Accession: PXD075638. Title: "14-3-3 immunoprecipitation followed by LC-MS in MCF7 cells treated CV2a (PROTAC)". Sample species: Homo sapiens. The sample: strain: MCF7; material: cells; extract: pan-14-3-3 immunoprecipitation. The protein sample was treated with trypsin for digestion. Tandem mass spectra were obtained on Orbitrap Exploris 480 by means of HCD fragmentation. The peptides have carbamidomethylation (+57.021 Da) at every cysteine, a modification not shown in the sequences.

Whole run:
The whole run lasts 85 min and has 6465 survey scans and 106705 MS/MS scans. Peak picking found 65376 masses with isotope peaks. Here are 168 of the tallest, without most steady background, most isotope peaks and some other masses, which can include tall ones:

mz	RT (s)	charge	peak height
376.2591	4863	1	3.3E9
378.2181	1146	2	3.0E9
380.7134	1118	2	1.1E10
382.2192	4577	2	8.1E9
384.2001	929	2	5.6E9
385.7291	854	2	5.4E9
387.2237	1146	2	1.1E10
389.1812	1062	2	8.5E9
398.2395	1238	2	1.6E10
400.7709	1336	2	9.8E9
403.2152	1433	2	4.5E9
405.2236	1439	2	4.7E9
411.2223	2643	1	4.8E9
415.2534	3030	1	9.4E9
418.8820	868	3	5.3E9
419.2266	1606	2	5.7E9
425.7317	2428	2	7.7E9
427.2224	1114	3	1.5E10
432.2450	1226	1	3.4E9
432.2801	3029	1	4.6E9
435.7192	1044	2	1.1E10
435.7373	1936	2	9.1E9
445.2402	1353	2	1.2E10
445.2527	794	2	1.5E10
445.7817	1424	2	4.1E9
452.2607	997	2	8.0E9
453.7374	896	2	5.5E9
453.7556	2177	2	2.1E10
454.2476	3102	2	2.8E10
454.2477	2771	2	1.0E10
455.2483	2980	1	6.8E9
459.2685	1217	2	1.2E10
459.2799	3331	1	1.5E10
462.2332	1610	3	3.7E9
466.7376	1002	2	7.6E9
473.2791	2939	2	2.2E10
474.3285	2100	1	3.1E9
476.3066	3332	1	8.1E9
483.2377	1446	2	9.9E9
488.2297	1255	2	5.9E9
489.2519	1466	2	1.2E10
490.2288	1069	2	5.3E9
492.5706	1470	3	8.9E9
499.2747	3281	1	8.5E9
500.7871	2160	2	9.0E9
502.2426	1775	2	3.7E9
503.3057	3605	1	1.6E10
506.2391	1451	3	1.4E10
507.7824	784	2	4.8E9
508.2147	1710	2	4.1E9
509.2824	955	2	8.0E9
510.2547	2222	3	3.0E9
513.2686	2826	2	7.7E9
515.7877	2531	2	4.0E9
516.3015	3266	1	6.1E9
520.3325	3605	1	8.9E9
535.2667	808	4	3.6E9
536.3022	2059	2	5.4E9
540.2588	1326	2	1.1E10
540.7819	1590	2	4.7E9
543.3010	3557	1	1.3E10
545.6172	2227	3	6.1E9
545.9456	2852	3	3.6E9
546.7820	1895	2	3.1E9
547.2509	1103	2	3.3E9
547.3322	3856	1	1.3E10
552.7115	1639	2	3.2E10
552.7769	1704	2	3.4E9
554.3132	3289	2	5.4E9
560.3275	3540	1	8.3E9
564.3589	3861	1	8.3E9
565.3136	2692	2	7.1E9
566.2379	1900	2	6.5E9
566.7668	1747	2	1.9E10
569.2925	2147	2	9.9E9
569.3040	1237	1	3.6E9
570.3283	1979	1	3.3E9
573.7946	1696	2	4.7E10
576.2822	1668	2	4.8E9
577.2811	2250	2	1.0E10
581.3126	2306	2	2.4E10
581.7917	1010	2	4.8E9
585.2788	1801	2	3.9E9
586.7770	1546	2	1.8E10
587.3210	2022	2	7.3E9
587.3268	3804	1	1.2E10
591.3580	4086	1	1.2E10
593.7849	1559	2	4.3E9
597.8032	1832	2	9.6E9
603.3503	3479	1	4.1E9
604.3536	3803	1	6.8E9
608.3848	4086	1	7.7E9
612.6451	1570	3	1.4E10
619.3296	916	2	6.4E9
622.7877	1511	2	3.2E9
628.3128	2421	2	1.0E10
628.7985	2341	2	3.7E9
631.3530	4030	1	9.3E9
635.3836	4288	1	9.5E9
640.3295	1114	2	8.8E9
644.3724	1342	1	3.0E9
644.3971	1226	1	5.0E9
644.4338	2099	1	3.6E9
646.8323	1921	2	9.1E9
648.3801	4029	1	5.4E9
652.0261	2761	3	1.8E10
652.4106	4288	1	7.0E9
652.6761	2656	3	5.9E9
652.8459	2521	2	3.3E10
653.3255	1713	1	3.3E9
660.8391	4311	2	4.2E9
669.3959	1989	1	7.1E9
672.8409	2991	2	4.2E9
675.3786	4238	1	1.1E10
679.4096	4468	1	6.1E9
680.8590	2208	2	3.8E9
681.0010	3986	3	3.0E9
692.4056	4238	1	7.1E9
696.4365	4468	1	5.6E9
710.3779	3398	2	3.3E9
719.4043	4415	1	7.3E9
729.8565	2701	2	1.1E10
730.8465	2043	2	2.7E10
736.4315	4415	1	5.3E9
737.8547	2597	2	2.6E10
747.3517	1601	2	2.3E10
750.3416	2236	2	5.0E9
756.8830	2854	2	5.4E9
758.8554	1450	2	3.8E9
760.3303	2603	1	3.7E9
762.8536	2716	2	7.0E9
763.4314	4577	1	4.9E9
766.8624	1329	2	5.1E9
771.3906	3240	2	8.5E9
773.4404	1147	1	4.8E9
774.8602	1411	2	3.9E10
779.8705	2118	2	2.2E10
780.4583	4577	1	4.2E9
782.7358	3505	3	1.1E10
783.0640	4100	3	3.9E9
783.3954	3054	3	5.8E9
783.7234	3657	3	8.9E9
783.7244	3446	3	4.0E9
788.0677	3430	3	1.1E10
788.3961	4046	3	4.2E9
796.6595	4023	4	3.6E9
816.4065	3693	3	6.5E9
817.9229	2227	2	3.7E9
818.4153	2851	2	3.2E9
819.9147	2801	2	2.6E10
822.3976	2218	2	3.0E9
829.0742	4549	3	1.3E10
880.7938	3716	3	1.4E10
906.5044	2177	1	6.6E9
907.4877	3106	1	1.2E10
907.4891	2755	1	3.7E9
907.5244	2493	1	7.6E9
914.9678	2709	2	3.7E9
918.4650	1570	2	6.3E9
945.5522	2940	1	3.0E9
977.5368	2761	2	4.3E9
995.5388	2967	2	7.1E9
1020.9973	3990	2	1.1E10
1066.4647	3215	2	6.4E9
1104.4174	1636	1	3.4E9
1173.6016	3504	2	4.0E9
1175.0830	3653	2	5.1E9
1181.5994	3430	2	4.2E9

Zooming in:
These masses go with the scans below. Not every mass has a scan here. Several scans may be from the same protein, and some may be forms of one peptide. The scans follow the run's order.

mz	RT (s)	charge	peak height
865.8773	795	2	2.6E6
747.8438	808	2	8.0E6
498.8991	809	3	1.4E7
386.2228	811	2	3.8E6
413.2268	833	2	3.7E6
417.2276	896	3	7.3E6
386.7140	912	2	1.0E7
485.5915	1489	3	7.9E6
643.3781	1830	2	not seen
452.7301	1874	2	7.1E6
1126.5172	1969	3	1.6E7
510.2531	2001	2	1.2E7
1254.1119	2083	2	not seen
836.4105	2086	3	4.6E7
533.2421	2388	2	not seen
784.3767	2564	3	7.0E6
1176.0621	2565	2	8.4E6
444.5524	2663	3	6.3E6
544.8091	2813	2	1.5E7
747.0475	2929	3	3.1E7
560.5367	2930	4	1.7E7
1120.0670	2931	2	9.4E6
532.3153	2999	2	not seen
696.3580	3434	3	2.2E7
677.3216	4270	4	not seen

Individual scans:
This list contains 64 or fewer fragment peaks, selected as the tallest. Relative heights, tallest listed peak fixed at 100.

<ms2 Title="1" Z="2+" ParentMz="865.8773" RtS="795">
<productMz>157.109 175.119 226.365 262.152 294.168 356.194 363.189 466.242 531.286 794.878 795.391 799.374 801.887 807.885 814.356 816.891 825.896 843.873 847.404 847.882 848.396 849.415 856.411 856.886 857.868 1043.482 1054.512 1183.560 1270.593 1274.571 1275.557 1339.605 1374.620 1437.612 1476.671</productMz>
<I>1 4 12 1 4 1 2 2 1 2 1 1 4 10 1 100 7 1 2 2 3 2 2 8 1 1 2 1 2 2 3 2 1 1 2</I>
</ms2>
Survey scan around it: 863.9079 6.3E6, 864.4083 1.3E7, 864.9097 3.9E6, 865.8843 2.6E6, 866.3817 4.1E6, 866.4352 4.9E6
Putative IDs:
- RHS(+79.97)SETFSSTPSATR (prob. 90%)
Marked peaks:
ion	m/z
y1-18	157.109
y1	175.119
b2	294.168
b3-98	363.189
y5	531.286
prec-98^2	816.891
y10	1054.512
y11	1183.560
y12	1270.593
y13-98	1339.605
y14-98	1476.671

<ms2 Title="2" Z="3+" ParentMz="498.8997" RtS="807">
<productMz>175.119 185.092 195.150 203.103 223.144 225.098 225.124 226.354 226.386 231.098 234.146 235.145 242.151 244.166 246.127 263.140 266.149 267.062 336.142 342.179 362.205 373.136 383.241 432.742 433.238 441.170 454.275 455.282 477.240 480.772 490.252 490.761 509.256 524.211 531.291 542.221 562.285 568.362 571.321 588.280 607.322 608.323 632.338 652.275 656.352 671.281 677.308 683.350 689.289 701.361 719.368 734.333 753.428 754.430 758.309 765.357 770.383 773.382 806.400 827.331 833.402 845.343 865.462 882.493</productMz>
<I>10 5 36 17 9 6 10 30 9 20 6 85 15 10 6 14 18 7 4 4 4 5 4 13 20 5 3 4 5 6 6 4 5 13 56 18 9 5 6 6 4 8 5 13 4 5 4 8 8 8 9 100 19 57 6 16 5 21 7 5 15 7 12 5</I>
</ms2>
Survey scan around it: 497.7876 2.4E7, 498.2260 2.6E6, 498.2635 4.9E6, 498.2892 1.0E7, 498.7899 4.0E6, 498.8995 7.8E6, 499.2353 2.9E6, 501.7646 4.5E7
Putative IDs:
- HSSETFSSTPSATR (prob. 99%)
Marked peaks:
ion	m/z
y1	175.119
b2	225.098
y5^2	266.149
b6-18^2	336.142
b4	441.170
y9^2	477.240
b5-18	524.211
y5	531.291
b5	542.221
y6	632.338
b6-18	671.281
b6	689.289
y7-18	701.361
y7	719.368
b7-18	758.309
y8	806.400
b8-18	845.343

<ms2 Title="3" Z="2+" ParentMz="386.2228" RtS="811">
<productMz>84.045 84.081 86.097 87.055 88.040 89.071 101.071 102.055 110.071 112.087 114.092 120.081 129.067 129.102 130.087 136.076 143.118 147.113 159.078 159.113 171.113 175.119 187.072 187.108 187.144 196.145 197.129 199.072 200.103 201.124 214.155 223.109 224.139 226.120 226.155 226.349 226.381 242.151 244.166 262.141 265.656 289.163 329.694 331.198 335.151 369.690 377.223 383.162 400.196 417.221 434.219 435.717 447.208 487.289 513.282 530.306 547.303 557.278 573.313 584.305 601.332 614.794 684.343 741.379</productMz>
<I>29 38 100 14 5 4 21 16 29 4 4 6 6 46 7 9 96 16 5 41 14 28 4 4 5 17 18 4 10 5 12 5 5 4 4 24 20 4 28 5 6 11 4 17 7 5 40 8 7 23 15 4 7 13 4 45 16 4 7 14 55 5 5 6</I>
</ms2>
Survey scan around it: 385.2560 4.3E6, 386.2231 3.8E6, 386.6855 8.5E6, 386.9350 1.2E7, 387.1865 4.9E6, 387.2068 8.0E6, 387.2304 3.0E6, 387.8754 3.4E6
Putative IDs:
- GINGVSPK (prob. 85%)
Marked peaks:
ion	m/z
imm. K-17	84.081
imm. L/I	86.097
imm. N	87.055
y1-18	129.102
y1-17	130.087
a2	143.118
y1	147.113
b2	171.113
y2-18	226.155
y2	244.166
y3	331.198
y5	487.289
y6-17	584.305
y6	601.332

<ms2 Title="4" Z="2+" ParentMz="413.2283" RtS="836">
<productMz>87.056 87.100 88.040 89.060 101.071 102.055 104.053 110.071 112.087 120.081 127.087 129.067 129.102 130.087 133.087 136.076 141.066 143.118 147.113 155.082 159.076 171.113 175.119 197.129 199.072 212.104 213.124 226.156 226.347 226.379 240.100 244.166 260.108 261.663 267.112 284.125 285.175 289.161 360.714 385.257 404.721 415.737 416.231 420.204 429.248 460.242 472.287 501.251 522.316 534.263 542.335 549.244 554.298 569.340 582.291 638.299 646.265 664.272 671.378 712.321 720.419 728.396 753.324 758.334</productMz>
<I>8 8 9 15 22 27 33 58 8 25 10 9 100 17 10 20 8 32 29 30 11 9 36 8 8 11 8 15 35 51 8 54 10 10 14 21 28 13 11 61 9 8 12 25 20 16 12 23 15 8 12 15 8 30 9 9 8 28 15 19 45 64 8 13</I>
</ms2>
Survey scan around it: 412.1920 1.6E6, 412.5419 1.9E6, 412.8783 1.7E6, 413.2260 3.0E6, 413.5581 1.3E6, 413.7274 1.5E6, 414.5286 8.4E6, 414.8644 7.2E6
Putative IDs:
- PGELGGAPK (prob. 99%)
Marked peaks:
ion	m/z
imm. E	102.055
a2	127.087
y1-18	129.102
y1-17	130.087
y1	147.113
b2	155.082
y2-18	226.156
y2	244.166
b3	284.125
y5	429.248
y6	542.335
a7	554.298
b7	582.291
y7	671.378
y8	728.396

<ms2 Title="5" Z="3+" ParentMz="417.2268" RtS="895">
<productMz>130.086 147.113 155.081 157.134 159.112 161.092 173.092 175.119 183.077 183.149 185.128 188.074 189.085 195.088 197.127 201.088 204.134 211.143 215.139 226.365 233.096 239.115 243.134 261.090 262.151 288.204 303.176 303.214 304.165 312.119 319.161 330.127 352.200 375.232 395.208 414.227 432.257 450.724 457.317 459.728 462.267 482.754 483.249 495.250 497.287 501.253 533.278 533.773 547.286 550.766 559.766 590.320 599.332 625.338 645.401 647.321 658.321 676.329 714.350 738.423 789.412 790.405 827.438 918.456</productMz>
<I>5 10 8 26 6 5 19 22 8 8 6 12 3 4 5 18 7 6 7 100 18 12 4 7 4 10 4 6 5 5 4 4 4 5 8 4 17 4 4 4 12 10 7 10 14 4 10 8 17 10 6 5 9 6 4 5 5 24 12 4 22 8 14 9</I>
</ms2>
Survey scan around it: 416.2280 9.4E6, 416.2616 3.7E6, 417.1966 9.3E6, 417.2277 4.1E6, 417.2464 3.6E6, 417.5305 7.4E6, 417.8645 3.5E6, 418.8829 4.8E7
Putative IDs:
- ALTHIDHSLSR (prob. 99%)
Marked peaks:
ion	m/z
a2	157.134
y1	175.119
b2	185.128
y2	262.151
int(LTH)	352.200
y3	375.232
y7^2	414.227
y4	462.267
y8^2	482.754
y9^2	533.278
y5	599.332
prec^2	625.338
y6	714.350
y7	827.438

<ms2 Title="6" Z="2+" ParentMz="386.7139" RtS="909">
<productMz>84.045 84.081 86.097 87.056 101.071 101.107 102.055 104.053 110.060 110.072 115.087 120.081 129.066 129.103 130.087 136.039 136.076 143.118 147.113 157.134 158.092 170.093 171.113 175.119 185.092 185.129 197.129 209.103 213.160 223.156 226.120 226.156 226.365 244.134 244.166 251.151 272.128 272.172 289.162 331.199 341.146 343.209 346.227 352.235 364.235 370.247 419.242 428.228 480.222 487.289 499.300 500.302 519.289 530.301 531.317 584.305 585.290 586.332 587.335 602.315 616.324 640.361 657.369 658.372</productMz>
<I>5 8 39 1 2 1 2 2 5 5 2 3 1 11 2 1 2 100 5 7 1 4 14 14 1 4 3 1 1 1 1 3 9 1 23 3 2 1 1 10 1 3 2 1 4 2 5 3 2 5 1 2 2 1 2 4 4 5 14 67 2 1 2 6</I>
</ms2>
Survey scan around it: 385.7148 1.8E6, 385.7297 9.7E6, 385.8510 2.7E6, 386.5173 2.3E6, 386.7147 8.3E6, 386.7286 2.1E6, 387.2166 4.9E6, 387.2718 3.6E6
Compared with scan 3, this peptide measures about 0.98 Da heavier. The peaks in common include that scan's b2, y1, y2, y3 and y5. Moved by the same mass: that scan's y6 to 602.315.
Putative IDs:
- GIN(+0.98)GVSPK (prob. 99%)
Marked peaks:
ion	m/z
imm. K-17	84.081
imm. L/I	86.097
imm. K	101.107
y1-18	129.103
y1-17	130.087
a2	143.118
y1	147.113
b2	171.113
int(SP)	185.092
y2-18	226.156
y2	244.166
y3	331.199
y5	487.289
y6-18	584.305
y6-17	585.290
y6	602.315

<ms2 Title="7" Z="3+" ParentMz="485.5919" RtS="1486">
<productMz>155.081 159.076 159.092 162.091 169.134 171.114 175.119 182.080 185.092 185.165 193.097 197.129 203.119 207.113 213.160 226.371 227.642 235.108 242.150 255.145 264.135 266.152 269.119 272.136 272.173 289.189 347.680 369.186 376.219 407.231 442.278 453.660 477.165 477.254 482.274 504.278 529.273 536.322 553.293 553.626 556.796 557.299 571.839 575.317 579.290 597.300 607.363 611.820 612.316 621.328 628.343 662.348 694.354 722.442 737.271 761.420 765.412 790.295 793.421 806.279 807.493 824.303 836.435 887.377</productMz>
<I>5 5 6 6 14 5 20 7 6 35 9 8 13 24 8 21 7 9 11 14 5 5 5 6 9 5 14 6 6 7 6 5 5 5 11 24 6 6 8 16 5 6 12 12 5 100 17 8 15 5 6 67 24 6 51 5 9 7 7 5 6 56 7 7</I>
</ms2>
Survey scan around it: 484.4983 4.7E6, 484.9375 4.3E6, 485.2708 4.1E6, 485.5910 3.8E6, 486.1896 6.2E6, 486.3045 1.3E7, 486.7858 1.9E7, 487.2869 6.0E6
Putative IDs:
- RDPIDPVSAGASAAK (prob. 99%)
Marked peaks:
ion	m/z
b2	272.136
y3	289.189
b6^2	347.680
b3	369.186
y4	376.219
b4	482.274
y6	504.278
y7-18	557.299
y7	575.317
b5-18	579.290
b5	597.300
y8	662.348
b6	694.354
y9	761.420
b7	793.421

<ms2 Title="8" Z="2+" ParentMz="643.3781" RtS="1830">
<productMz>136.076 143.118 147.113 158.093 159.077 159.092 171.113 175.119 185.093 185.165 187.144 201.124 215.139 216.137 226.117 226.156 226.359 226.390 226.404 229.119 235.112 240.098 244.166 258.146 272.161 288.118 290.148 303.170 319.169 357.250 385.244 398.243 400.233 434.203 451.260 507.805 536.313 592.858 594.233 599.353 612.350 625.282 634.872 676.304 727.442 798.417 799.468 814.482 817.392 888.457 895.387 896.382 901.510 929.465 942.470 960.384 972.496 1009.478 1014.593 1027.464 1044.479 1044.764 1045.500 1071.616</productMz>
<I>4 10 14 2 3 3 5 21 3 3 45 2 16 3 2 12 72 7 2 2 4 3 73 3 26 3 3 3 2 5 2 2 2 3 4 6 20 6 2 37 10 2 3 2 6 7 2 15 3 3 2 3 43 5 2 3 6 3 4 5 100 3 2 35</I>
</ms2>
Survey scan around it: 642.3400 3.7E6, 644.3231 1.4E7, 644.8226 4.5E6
Putative IDs:
- TLGLSSKPIVDR (prob. 99%)
Marked peaks:
ion	m/z
int(LG-28)	143.118
y1-17	158.093
int(LG)	171.113
y1	175.119
a2	187.144
int(LS)	201.124
b2	215.139
int(KP)	226.156
a3	244.166
int(GLS)	258.146
b3	272.161
y2	290.148
int(SSK)	303.170
a4	357.250
b4	385.244
y8^2	451.260
y9^2	507.805
y10^2	536.313
y11^2	592.858
y5	599.353
prec-17^2	634.872
y6	727.442
y7	814.482
y8	901.510
y9	1014.593
y10	1071.616

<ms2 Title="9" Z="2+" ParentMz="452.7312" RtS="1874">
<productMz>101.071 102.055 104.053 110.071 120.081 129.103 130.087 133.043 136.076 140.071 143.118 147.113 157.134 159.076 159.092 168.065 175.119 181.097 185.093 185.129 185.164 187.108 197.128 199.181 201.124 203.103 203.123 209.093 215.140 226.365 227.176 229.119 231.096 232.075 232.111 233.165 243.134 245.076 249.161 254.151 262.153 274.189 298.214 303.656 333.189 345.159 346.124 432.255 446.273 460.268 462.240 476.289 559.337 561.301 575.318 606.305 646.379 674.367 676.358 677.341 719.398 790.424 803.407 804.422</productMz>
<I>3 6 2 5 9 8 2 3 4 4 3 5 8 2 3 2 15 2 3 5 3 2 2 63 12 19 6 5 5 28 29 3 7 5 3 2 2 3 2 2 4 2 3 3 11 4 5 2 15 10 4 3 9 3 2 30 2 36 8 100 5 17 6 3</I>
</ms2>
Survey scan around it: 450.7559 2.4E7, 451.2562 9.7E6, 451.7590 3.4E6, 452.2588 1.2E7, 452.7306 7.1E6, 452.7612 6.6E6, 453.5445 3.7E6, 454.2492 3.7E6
Putative IDs:
- TEDVWVR (prob. 99%)
Marked peaks:
ion	m/z
imm. E	102.055
imm. W	159.092
y1	175.119
a2	203.103
b2	231.096
y2	274.189
b3	346.124
y3	460.268
y4	559.337
y5	674.367
y6	803.407

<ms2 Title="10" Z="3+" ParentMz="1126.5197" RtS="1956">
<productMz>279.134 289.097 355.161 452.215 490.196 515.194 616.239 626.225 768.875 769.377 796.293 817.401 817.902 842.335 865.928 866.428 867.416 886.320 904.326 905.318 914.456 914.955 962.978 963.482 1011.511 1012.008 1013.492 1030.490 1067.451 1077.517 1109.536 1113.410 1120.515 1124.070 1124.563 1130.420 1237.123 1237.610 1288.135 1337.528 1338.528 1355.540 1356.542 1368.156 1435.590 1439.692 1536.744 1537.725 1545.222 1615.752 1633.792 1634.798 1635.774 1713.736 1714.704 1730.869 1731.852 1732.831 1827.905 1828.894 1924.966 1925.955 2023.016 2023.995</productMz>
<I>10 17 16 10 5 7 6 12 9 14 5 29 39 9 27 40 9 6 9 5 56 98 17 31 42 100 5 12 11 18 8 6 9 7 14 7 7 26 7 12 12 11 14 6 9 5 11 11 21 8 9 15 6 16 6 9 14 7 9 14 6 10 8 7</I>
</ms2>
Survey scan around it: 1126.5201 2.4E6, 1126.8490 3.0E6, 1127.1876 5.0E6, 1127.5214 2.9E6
Putative IDs:
- QCPQECTPEPQPPPPPPPHQPLGSGESSSTR with an M+1 precursor (prob. 60%)
- QCPQECTPEPQ(+0.98)PPPPPPPHQPLGSGESSSTR (prob. 15%)
The extra dalton could be deamidation or an isotope peak.
Marked peaks for the leading candidate:
ion	m/z
b2	289.097
int(PQE)	355.161
int(PEPQ)	452.215
int(CPQE)	515.194
int(PQECT)	616.239
b5-17	626.225
y15^2	768.875
y15^2+i	769.377
y16^2	817.401
y16^2+i	817.902
y17^2	865.928
y17^2+i	866.428
b7-18	886.320
b7	904.326
y18^2	914.456
y18^2+i	914.955
y19^2	962.978
y19^2+i	963.482
y20^2	1011.511
y20^2+i	1012.008
y11	1077.517
b9-17	1113.410
prec-17^3	1120.515
y22^2	1124.070
y22^2+i	1124.563
b9	1130.420
y24^2	1237.123
b11-18	1337.528
b11-17	1338.528
b11	1355.540
b11+i	1356.542
y14	1439.692
y15	1536.744
y16	1633.792
y16+i	1634.798
y17	1730.869
y18	1827.905
y18+i	1828.894
y19	1924.966
y19+i	1925.955

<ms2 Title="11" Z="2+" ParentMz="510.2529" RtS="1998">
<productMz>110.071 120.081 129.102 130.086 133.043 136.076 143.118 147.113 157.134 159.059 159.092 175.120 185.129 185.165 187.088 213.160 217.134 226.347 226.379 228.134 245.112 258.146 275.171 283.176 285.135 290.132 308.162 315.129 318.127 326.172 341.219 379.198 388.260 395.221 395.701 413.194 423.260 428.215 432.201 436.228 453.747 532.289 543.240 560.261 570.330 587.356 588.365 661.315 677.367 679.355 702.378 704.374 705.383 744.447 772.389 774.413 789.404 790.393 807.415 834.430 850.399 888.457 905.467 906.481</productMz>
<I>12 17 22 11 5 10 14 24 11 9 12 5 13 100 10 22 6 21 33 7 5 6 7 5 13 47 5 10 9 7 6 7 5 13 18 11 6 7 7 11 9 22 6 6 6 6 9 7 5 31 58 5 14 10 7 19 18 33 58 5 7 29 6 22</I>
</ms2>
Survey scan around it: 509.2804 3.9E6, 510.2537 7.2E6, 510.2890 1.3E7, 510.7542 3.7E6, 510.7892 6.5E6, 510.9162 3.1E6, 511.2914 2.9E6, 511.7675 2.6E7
Putative IDs:
- MWGEQLQK (prob. 99%)
Marked peaks:
ion	m/z
y1-18	129.102
y1-17	130.086
y1	147.113
imm. W	159.092
y2-17	258.146
y2	275.171
a2	290.132
int(GEQ)	315.129
b2	318.127
y3	388.260
int(GEQL)	428.215
y6	702.378
y7	888.457

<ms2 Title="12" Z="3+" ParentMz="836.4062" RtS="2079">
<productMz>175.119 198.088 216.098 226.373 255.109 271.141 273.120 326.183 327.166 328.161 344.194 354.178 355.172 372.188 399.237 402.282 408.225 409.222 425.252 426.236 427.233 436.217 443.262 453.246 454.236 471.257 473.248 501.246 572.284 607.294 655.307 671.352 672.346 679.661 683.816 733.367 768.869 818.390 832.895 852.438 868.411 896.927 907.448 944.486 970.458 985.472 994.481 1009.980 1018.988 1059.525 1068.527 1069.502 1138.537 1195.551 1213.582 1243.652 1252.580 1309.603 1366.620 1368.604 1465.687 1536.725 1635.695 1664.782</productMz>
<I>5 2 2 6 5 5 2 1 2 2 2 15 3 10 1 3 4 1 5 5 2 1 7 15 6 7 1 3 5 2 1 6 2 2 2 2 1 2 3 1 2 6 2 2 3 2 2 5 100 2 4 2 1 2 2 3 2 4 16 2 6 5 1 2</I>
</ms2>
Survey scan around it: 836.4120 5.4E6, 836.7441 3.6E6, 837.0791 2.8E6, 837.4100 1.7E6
Putative IDs:
- VGNTVPFGAGAAVGGGGGSSSSSEDVKR (prob. 99%)
Marked peaks:
ion	m/z
y1	175.119
int(NT-18)	198.088
int(NT)	216.098
int(GNT-18)	255.109
b3	271.141
int(GNT)	273.120
a4	344.194
b4-18	354.178
b4	372.188
y3	402.282
a5	443.262
b5-18	453.246
b5	471.257
int(PFGAGA)	501.246
y14^2	655.307
y15^2	683.816
y17^2	768.869
y19^2	832.895
y20^2	868.411
y21^2	896.927
y8	907.448
y22^2	970.458
y9	994.481
y23-18^2	1009.980
y23^2	1018.988
y24-18^2	1059.525
y24^2	1068.527
y11	1138.537
y12	1195.551
y13	1252.580
y14	1309.603
y15	1366.620
y16	1465.687
y17	1536.725
y19	1664.782

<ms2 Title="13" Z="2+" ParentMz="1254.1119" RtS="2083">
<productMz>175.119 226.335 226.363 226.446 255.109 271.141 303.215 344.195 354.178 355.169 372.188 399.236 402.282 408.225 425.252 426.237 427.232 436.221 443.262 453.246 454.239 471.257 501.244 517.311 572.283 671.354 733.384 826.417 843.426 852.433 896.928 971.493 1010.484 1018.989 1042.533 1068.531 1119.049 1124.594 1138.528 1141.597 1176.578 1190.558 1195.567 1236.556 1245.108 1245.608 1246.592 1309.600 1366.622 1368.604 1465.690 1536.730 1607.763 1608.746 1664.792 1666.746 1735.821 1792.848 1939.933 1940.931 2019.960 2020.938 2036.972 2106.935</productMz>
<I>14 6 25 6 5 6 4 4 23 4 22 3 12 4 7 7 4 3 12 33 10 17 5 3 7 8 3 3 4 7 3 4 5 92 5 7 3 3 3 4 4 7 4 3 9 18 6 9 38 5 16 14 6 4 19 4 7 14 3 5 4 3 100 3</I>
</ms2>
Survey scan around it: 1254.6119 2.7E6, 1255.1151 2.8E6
Same neutral mass as scan 12, at another charge and at about the same time. The peaks in common include that scan's y14, y15, y16, y17, y19, y21^2, y23^2 and y24^2.
Putative IDs:
- VGNTVPFGAGAAVGGGGGSSSSSEDVKR (prob. 99%)
Marked peaks:
ion	m/z
y1	175.119
b3	271.141
y2	303.215
a4	344.195
b4-18	354.178
b4	372.188
y3	402.282
a5	443.262
b5-18	453.246
b5	471.257
int(PFGAGA)	501.244
y4	517.311
y6	733.384
b9-17	826.417
y21^2	896.928
b11	971.493
y23-17^2	1010.484
y23^2	1018.989
b12	1042.533
y24^2	1068.531
y25^2	1119.049
y11	1138.528
b13	1141.597
y12	1195.567
prec-18^2	1245.108
prec-17^2	1245.608
y14	1309.600
y15	1366.622
y16	1465.690
y17	1536.730
y18	1607.763
y19	1664.792
y20	1735.821
y21	1792.848
y22	1939.933
y22+i	1940.931
y23-17	2019.960
y23	2036.972

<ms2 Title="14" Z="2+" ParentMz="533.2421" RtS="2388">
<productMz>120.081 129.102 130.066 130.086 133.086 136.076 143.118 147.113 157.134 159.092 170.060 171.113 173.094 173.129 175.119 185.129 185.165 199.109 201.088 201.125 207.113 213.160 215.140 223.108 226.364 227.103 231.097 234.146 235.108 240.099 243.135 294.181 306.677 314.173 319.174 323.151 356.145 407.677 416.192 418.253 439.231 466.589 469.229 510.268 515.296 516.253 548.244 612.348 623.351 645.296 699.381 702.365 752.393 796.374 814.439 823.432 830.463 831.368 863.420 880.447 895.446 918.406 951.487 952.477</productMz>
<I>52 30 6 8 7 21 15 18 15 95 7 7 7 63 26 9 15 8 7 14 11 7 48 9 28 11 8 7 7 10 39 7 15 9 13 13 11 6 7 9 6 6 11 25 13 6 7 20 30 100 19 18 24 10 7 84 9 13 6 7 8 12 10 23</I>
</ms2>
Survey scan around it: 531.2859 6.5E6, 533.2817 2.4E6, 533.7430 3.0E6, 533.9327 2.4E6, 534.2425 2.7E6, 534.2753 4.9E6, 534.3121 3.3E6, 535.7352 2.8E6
Putative IDs:
- FSWPNDGSR (prob. 99%)
Marked peaks:
ion	m/z
imm. F	120.081
imm. W	159.092
y1	175.119
a2	207.113
b2	235.108
y3	319.174
y6^2	323.151
y7-17^2	407.677
y7^2	416.192
y5	548.244
y6	645.296
y7	831.368
y8	918.406

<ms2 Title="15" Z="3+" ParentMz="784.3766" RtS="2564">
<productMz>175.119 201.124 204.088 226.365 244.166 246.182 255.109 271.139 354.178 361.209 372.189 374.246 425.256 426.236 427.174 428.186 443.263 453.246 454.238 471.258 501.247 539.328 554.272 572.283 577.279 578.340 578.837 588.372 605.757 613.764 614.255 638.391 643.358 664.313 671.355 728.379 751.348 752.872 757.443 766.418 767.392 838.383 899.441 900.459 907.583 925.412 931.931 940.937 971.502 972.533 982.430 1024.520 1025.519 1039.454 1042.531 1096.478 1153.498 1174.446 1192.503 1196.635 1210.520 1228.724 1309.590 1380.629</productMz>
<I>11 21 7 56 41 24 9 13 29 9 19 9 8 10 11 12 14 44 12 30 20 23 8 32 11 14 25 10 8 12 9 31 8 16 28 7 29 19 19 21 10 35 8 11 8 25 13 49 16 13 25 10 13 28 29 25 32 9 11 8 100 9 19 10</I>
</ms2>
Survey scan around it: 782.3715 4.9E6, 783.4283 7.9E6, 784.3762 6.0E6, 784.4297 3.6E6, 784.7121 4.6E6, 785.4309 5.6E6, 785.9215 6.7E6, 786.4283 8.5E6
Compared with scan 12, the neutral mass is about 156.09 Da lighter. The peaks in common include that scan's b3, b4 and b5. Shifted by that mass: that scan's y8 to 751.348 (y7 here), y9 to 838.383 (y8 here), y11 to 982.430 (y10 here), y12 to 1039.454 (y11 here), y13 to 1096.478 (y12 here).
Putative IDs:
- VGNTVPFGAGAAVGGGGGSSSSSEDVK (prob. 99%)
Marked peaks:
ion	m/z
int(TV)	201.124
y2	246.182
b3	271.139
b4-18	354.178
y3	361.209
b4	372.189
a5	443.263
b5-18	453.246
b5	471.258
int(PFGAGA)	501.247
y5	577.279
y14^2	605.757
y6	664.313
y7	751.348
y8	838.383
b10	900.459
y9	925.412
y22-18^2	931.931
y22^2	940.937
b11	971.502
y10	982.430
b12-18	1024.520
b12-18+i	1025.519
y11	1039.454
b12	1042.531
y12	1096.478
y13	1153.498
y14-18	1192.503
y14	1210.520
y15	1309.590
y16	1380.629

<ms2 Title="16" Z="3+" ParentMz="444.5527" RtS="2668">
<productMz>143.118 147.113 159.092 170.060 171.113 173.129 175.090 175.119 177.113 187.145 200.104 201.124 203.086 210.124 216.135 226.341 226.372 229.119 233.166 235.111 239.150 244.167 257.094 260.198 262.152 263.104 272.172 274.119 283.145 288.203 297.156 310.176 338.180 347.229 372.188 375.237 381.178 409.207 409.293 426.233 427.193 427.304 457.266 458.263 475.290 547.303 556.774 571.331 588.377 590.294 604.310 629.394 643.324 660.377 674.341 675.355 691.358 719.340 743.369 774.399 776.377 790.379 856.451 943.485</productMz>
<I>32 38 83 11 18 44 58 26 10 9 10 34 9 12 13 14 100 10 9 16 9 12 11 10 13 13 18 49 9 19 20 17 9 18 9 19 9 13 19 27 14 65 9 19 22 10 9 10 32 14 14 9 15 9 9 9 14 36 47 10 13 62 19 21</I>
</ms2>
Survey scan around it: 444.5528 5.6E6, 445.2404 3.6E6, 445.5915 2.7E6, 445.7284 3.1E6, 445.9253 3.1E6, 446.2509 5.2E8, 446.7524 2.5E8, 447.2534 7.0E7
Putative IDs:
- AMWSLN(+0.98)GHSLSK (prob. 95%)
Marked peaks:
ion	m/z
y1	147.113
imm. W	159.092
a2	175.090
b2	203.086
y2-18	216.135
int(HSL)	338.180
y3	347.229
y7^2	372.188
y10-17^2	556.774
y7	743.369
y8	856.451
y9	943.485

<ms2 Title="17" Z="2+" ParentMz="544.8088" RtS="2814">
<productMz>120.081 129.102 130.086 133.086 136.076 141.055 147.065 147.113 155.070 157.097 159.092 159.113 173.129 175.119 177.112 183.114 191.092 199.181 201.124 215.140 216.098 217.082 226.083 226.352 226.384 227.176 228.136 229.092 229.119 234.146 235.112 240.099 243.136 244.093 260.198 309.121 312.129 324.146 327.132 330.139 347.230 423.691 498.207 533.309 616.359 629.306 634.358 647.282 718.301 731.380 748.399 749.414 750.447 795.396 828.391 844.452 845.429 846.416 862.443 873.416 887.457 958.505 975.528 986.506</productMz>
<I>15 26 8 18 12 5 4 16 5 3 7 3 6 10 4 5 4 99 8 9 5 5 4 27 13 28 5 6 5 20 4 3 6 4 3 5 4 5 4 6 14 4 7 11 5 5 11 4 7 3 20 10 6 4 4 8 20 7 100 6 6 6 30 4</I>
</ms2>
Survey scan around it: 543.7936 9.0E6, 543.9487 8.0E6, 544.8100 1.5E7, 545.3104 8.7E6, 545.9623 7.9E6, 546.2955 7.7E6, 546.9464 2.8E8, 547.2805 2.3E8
Putative IDs:
- LLNNTWLSK (prob. 99%)
Marked peaks:
ion	m/z
y1-18	129.102
y1-17	130.086
y1	147.113
imm. W	159.092
int(LS-28)	173.129
int(LS-18)	183.114
a2	199.181
int(LS)	201.124
int(NT)	216.098
b2	227.176
int(LN)	228.136
int(NN)	229.092
y2	234.146
int(NNT-18)	312.129
int(NNT)	330.139
y3	347.230
y4	533.309
y5	634.358
y6-17	731.380
y6	748.399
y7	862.443
y8-17	958.505
y8	975.528

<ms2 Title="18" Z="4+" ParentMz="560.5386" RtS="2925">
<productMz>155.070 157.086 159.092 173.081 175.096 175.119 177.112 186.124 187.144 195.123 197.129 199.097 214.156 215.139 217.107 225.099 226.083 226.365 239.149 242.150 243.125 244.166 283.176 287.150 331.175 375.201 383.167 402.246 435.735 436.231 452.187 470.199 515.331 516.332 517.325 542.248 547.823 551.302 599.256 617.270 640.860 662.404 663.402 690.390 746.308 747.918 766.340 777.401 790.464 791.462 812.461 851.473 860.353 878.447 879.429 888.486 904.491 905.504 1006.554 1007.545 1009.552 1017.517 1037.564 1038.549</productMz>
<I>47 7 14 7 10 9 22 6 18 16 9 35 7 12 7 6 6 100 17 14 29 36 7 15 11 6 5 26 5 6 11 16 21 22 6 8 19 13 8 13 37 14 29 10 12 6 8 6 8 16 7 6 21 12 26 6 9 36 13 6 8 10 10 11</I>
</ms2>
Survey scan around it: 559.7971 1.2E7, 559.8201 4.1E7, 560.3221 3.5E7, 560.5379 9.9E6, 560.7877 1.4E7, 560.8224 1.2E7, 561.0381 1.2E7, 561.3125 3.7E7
Putative IDs:
- HSSASFENVWLRPGELGGAPK (prob. 90%)
Marked peaks:
ion	m/z
imm. W	159.092
b2	225.099
y2	244.166
b4	383.167
b5-18	452.187
b5	470.199
y11^2	547.823
b6-18	599.256
b6	617.270
y12^2	640.860
y13^2	690.390
b7	746.308
b8	860.353

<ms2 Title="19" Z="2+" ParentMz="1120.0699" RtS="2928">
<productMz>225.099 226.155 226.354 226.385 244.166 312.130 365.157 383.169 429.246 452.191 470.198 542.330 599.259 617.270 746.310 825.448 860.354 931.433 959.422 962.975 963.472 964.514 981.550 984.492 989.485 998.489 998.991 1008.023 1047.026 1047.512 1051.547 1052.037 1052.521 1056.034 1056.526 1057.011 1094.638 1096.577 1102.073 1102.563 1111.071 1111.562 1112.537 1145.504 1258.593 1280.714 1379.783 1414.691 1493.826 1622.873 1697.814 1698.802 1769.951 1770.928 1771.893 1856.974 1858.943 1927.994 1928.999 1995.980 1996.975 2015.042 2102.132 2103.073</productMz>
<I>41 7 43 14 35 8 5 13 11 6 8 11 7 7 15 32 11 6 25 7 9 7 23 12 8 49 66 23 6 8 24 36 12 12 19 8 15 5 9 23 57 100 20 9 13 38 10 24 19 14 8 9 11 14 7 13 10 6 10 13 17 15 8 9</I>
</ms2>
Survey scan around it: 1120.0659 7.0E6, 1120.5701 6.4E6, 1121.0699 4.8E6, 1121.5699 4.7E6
Same neutral mass as scan 18, at another charge and at about the same time. Recurring here: that scan's b2, b4, b5, b6, b7, b8 and y2.
Putative IDs:
- HSSASFENVWLRPGELGGAPK (prob. 99%)
Marked peaks:
ion	m/z
b2	225.099
y2-18	226.155
y2	244.166
b3	312.130
b4-18	365.157
b4	383.169
y5	429.246
b5-18	452.191
b5	470.198
y6	542.330
b6-18	599.259
b6	617.270
b7	746.310
y9	825.448
b8	860.354
a9	931.433
b9	959.422
b18^2	962.975
b18^2+i	963.472
y18^2	964.514
y10	981.550
b19-18^2	989.485
b19^2	998.489
b19^2+i	998.991
y19^2	1008.023
b20^2	1047.026
y20^2	1051.547
y11	1094.638
prec-18^2	1111.071
prec-17^2	1111.562
b10	1145.504
b11	1258.593
y12	1280.714
y13	1379.783
b12	1414.691
y14	1493.826
y15	1622.873
b15	1697.814
y16	1769.951
y17	1856.974
y18	1927.994
y18+i	1928.999
b19	1995.980
b19+i	1996.975
y19	2015.042

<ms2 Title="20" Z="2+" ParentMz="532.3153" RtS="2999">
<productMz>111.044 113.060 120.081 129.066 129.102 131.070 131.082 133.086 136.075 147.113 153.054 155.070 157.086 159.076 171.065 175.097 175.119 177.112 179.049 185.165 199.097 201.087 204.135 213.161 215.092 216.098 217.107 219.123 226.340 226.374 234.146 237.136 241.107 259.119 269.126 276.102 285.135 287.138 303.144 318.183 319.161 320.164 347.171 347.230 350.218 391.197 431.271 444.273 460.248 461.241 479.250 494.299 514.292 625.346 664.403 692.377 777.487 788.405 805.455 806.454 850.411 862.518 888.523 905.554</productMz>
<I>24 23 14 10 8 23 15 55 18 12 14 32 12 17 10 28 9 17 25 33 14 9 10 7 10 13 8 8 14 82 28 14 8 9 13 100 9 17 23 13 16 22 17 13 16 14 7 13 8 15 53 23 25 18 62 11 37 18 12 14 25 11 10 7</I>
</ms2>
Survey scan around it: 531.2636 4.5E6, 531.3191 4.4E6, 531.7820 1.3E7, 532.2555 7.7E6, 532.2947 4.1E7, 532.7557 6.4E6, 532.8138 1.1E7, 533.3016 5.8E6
Putative IDs:
- ASQLGIFISK (prob. 90%)
Marked peaks:
ion	m/z
imm. F	120.081
y1-18	129.102
a2	131.082
y1	147.113
b2	159.076
y2	234.146
b3-18	269.126
b3	287.138
int(GIF)	318.183
y3	347.230
y8-18^2	444.273
y4	494.299
y6	664.403
y7	777.487
y8-17	888.523
y8	905.554

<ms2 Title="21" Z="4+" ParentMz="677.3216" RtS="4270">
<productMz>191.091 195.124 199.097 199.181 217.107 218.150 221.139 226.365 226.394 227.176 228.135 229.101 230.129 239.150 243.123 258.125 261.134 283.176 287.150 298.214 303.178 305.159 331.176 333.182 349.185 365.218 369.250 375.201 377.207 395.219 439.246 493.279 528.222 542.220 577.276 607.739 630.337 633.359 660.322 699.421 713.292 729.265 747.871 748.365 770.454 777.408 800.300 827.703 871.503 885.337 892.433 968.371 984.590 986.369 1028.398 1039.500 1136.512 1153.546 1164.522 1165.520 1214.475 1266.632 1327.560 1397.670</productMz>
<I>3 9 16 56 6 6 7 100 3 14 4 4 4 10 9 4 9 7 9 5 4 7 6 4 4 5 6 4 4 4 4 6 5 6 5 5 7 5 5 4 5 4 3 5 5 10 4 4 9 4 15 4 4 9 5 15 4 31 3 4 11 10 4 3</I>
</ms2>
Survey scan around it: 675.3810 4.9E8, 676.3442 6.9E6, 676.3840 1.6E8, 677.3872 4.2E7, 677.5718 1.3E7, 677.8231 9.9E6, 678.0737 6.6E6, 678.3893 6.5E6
Putative IDs:
- LLWASCHAGDTPMINFDFHQFAK (prob. 99%)
Marked peaks:
ion	m/z
a2	199.181
y2	218.150
b2	227.176
y3	365.218
int(INF)	375.201
y4	493.279
int(DFHQ)	528.222
y9^2	577.276
y5	630.337
y12^2	747.871
y6	777.408
y7	892.433
y8	1039.500
y9-17	1136.512
y9	1153.546
y10	1266.632
y11	1397.670

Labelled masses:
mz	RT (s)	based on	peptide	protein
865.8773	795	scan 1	RHS(+79.97)SETFSSTPSATR	IRS1
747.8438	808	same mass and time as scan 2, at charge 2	HSSETFSSTPSATR	IRS1
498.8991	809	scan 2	HSSETFSSTPSATR	IRS1
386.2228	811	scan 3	GINGVSPK	RPL7
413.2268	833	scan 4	PGELGGAPK	IRS1
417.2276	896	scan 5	ALTHIDHSLSR	MARS1
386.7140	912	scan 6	GIN(+0.98)GVSPK	RPL7
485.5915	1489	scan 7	RDPIDPVSAGASAAK	SYNJ2
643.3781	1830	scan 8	TLGLSSKPIVDR	SYNJ2
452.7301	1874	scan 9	TEDVWVR	APC
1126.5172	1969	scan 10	QCPQECTPEPQPPPPPPPHQPLGSGESSSTR with an M+1 precursor (uncertain)	IRS1, if the peptide is right
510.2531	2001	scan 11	MWGEQLQK	SYNJ2
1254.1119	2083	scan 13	VGNTVPFGAGAAVGGGGGSSSSSEDVKR	IRS1
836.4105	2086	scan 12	VGNTVPFGAGAAVGGGGGSSSSSEDVKR	IRS1
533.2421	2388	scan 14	FSWPNDGSR	SYNJ2
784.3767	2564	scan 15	VGNTVPFGAGAAVGGGGGSSSSSEDVK	IRS1
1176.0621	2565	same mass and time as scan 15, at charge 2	VGNTVPFGAGAAVGGGGGSSSSSEDVK	IRS1
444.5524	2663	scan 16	AMWSLN(+0.98)GHSLSK	SYNJ2
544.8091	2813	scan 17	LLNNTWLSK	SYNJ2
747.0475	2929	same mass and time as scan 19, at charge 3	HSSASFENVWLRPGELGGAPK	IRS1
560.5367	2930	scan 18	HSSASFENVWLRPGELGGAPK	IRS1
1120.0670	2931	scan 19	HSSASFENVWLRPGELGGAPK	IRS1
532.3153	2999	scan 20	ASQLGIFISK	PDZD11
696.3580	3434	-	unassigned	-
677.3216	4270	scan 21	LLWASCHAGDTPMINFDFHQFAK	SYNJ2

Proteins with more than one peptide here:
- Scans 1, 2, 4, 12, 13, 15, 18 and 19: 6 peptides of Insulin receptor substrate 1 (IRS1, P35568). These scans cover residues 1098-1161 of its 1242 residues. Scan 10 may belong here too.
- Scans 7, 8, 11, 14, 16, 17 and 21: 7 peptides of Synaptojanin-2 (SYNJ2, O15056). These scans cover residues 131-139, 320-342, 411-422, 429-440, 606-613, 1424-1432 and 1446-1460 of its 1496 residues.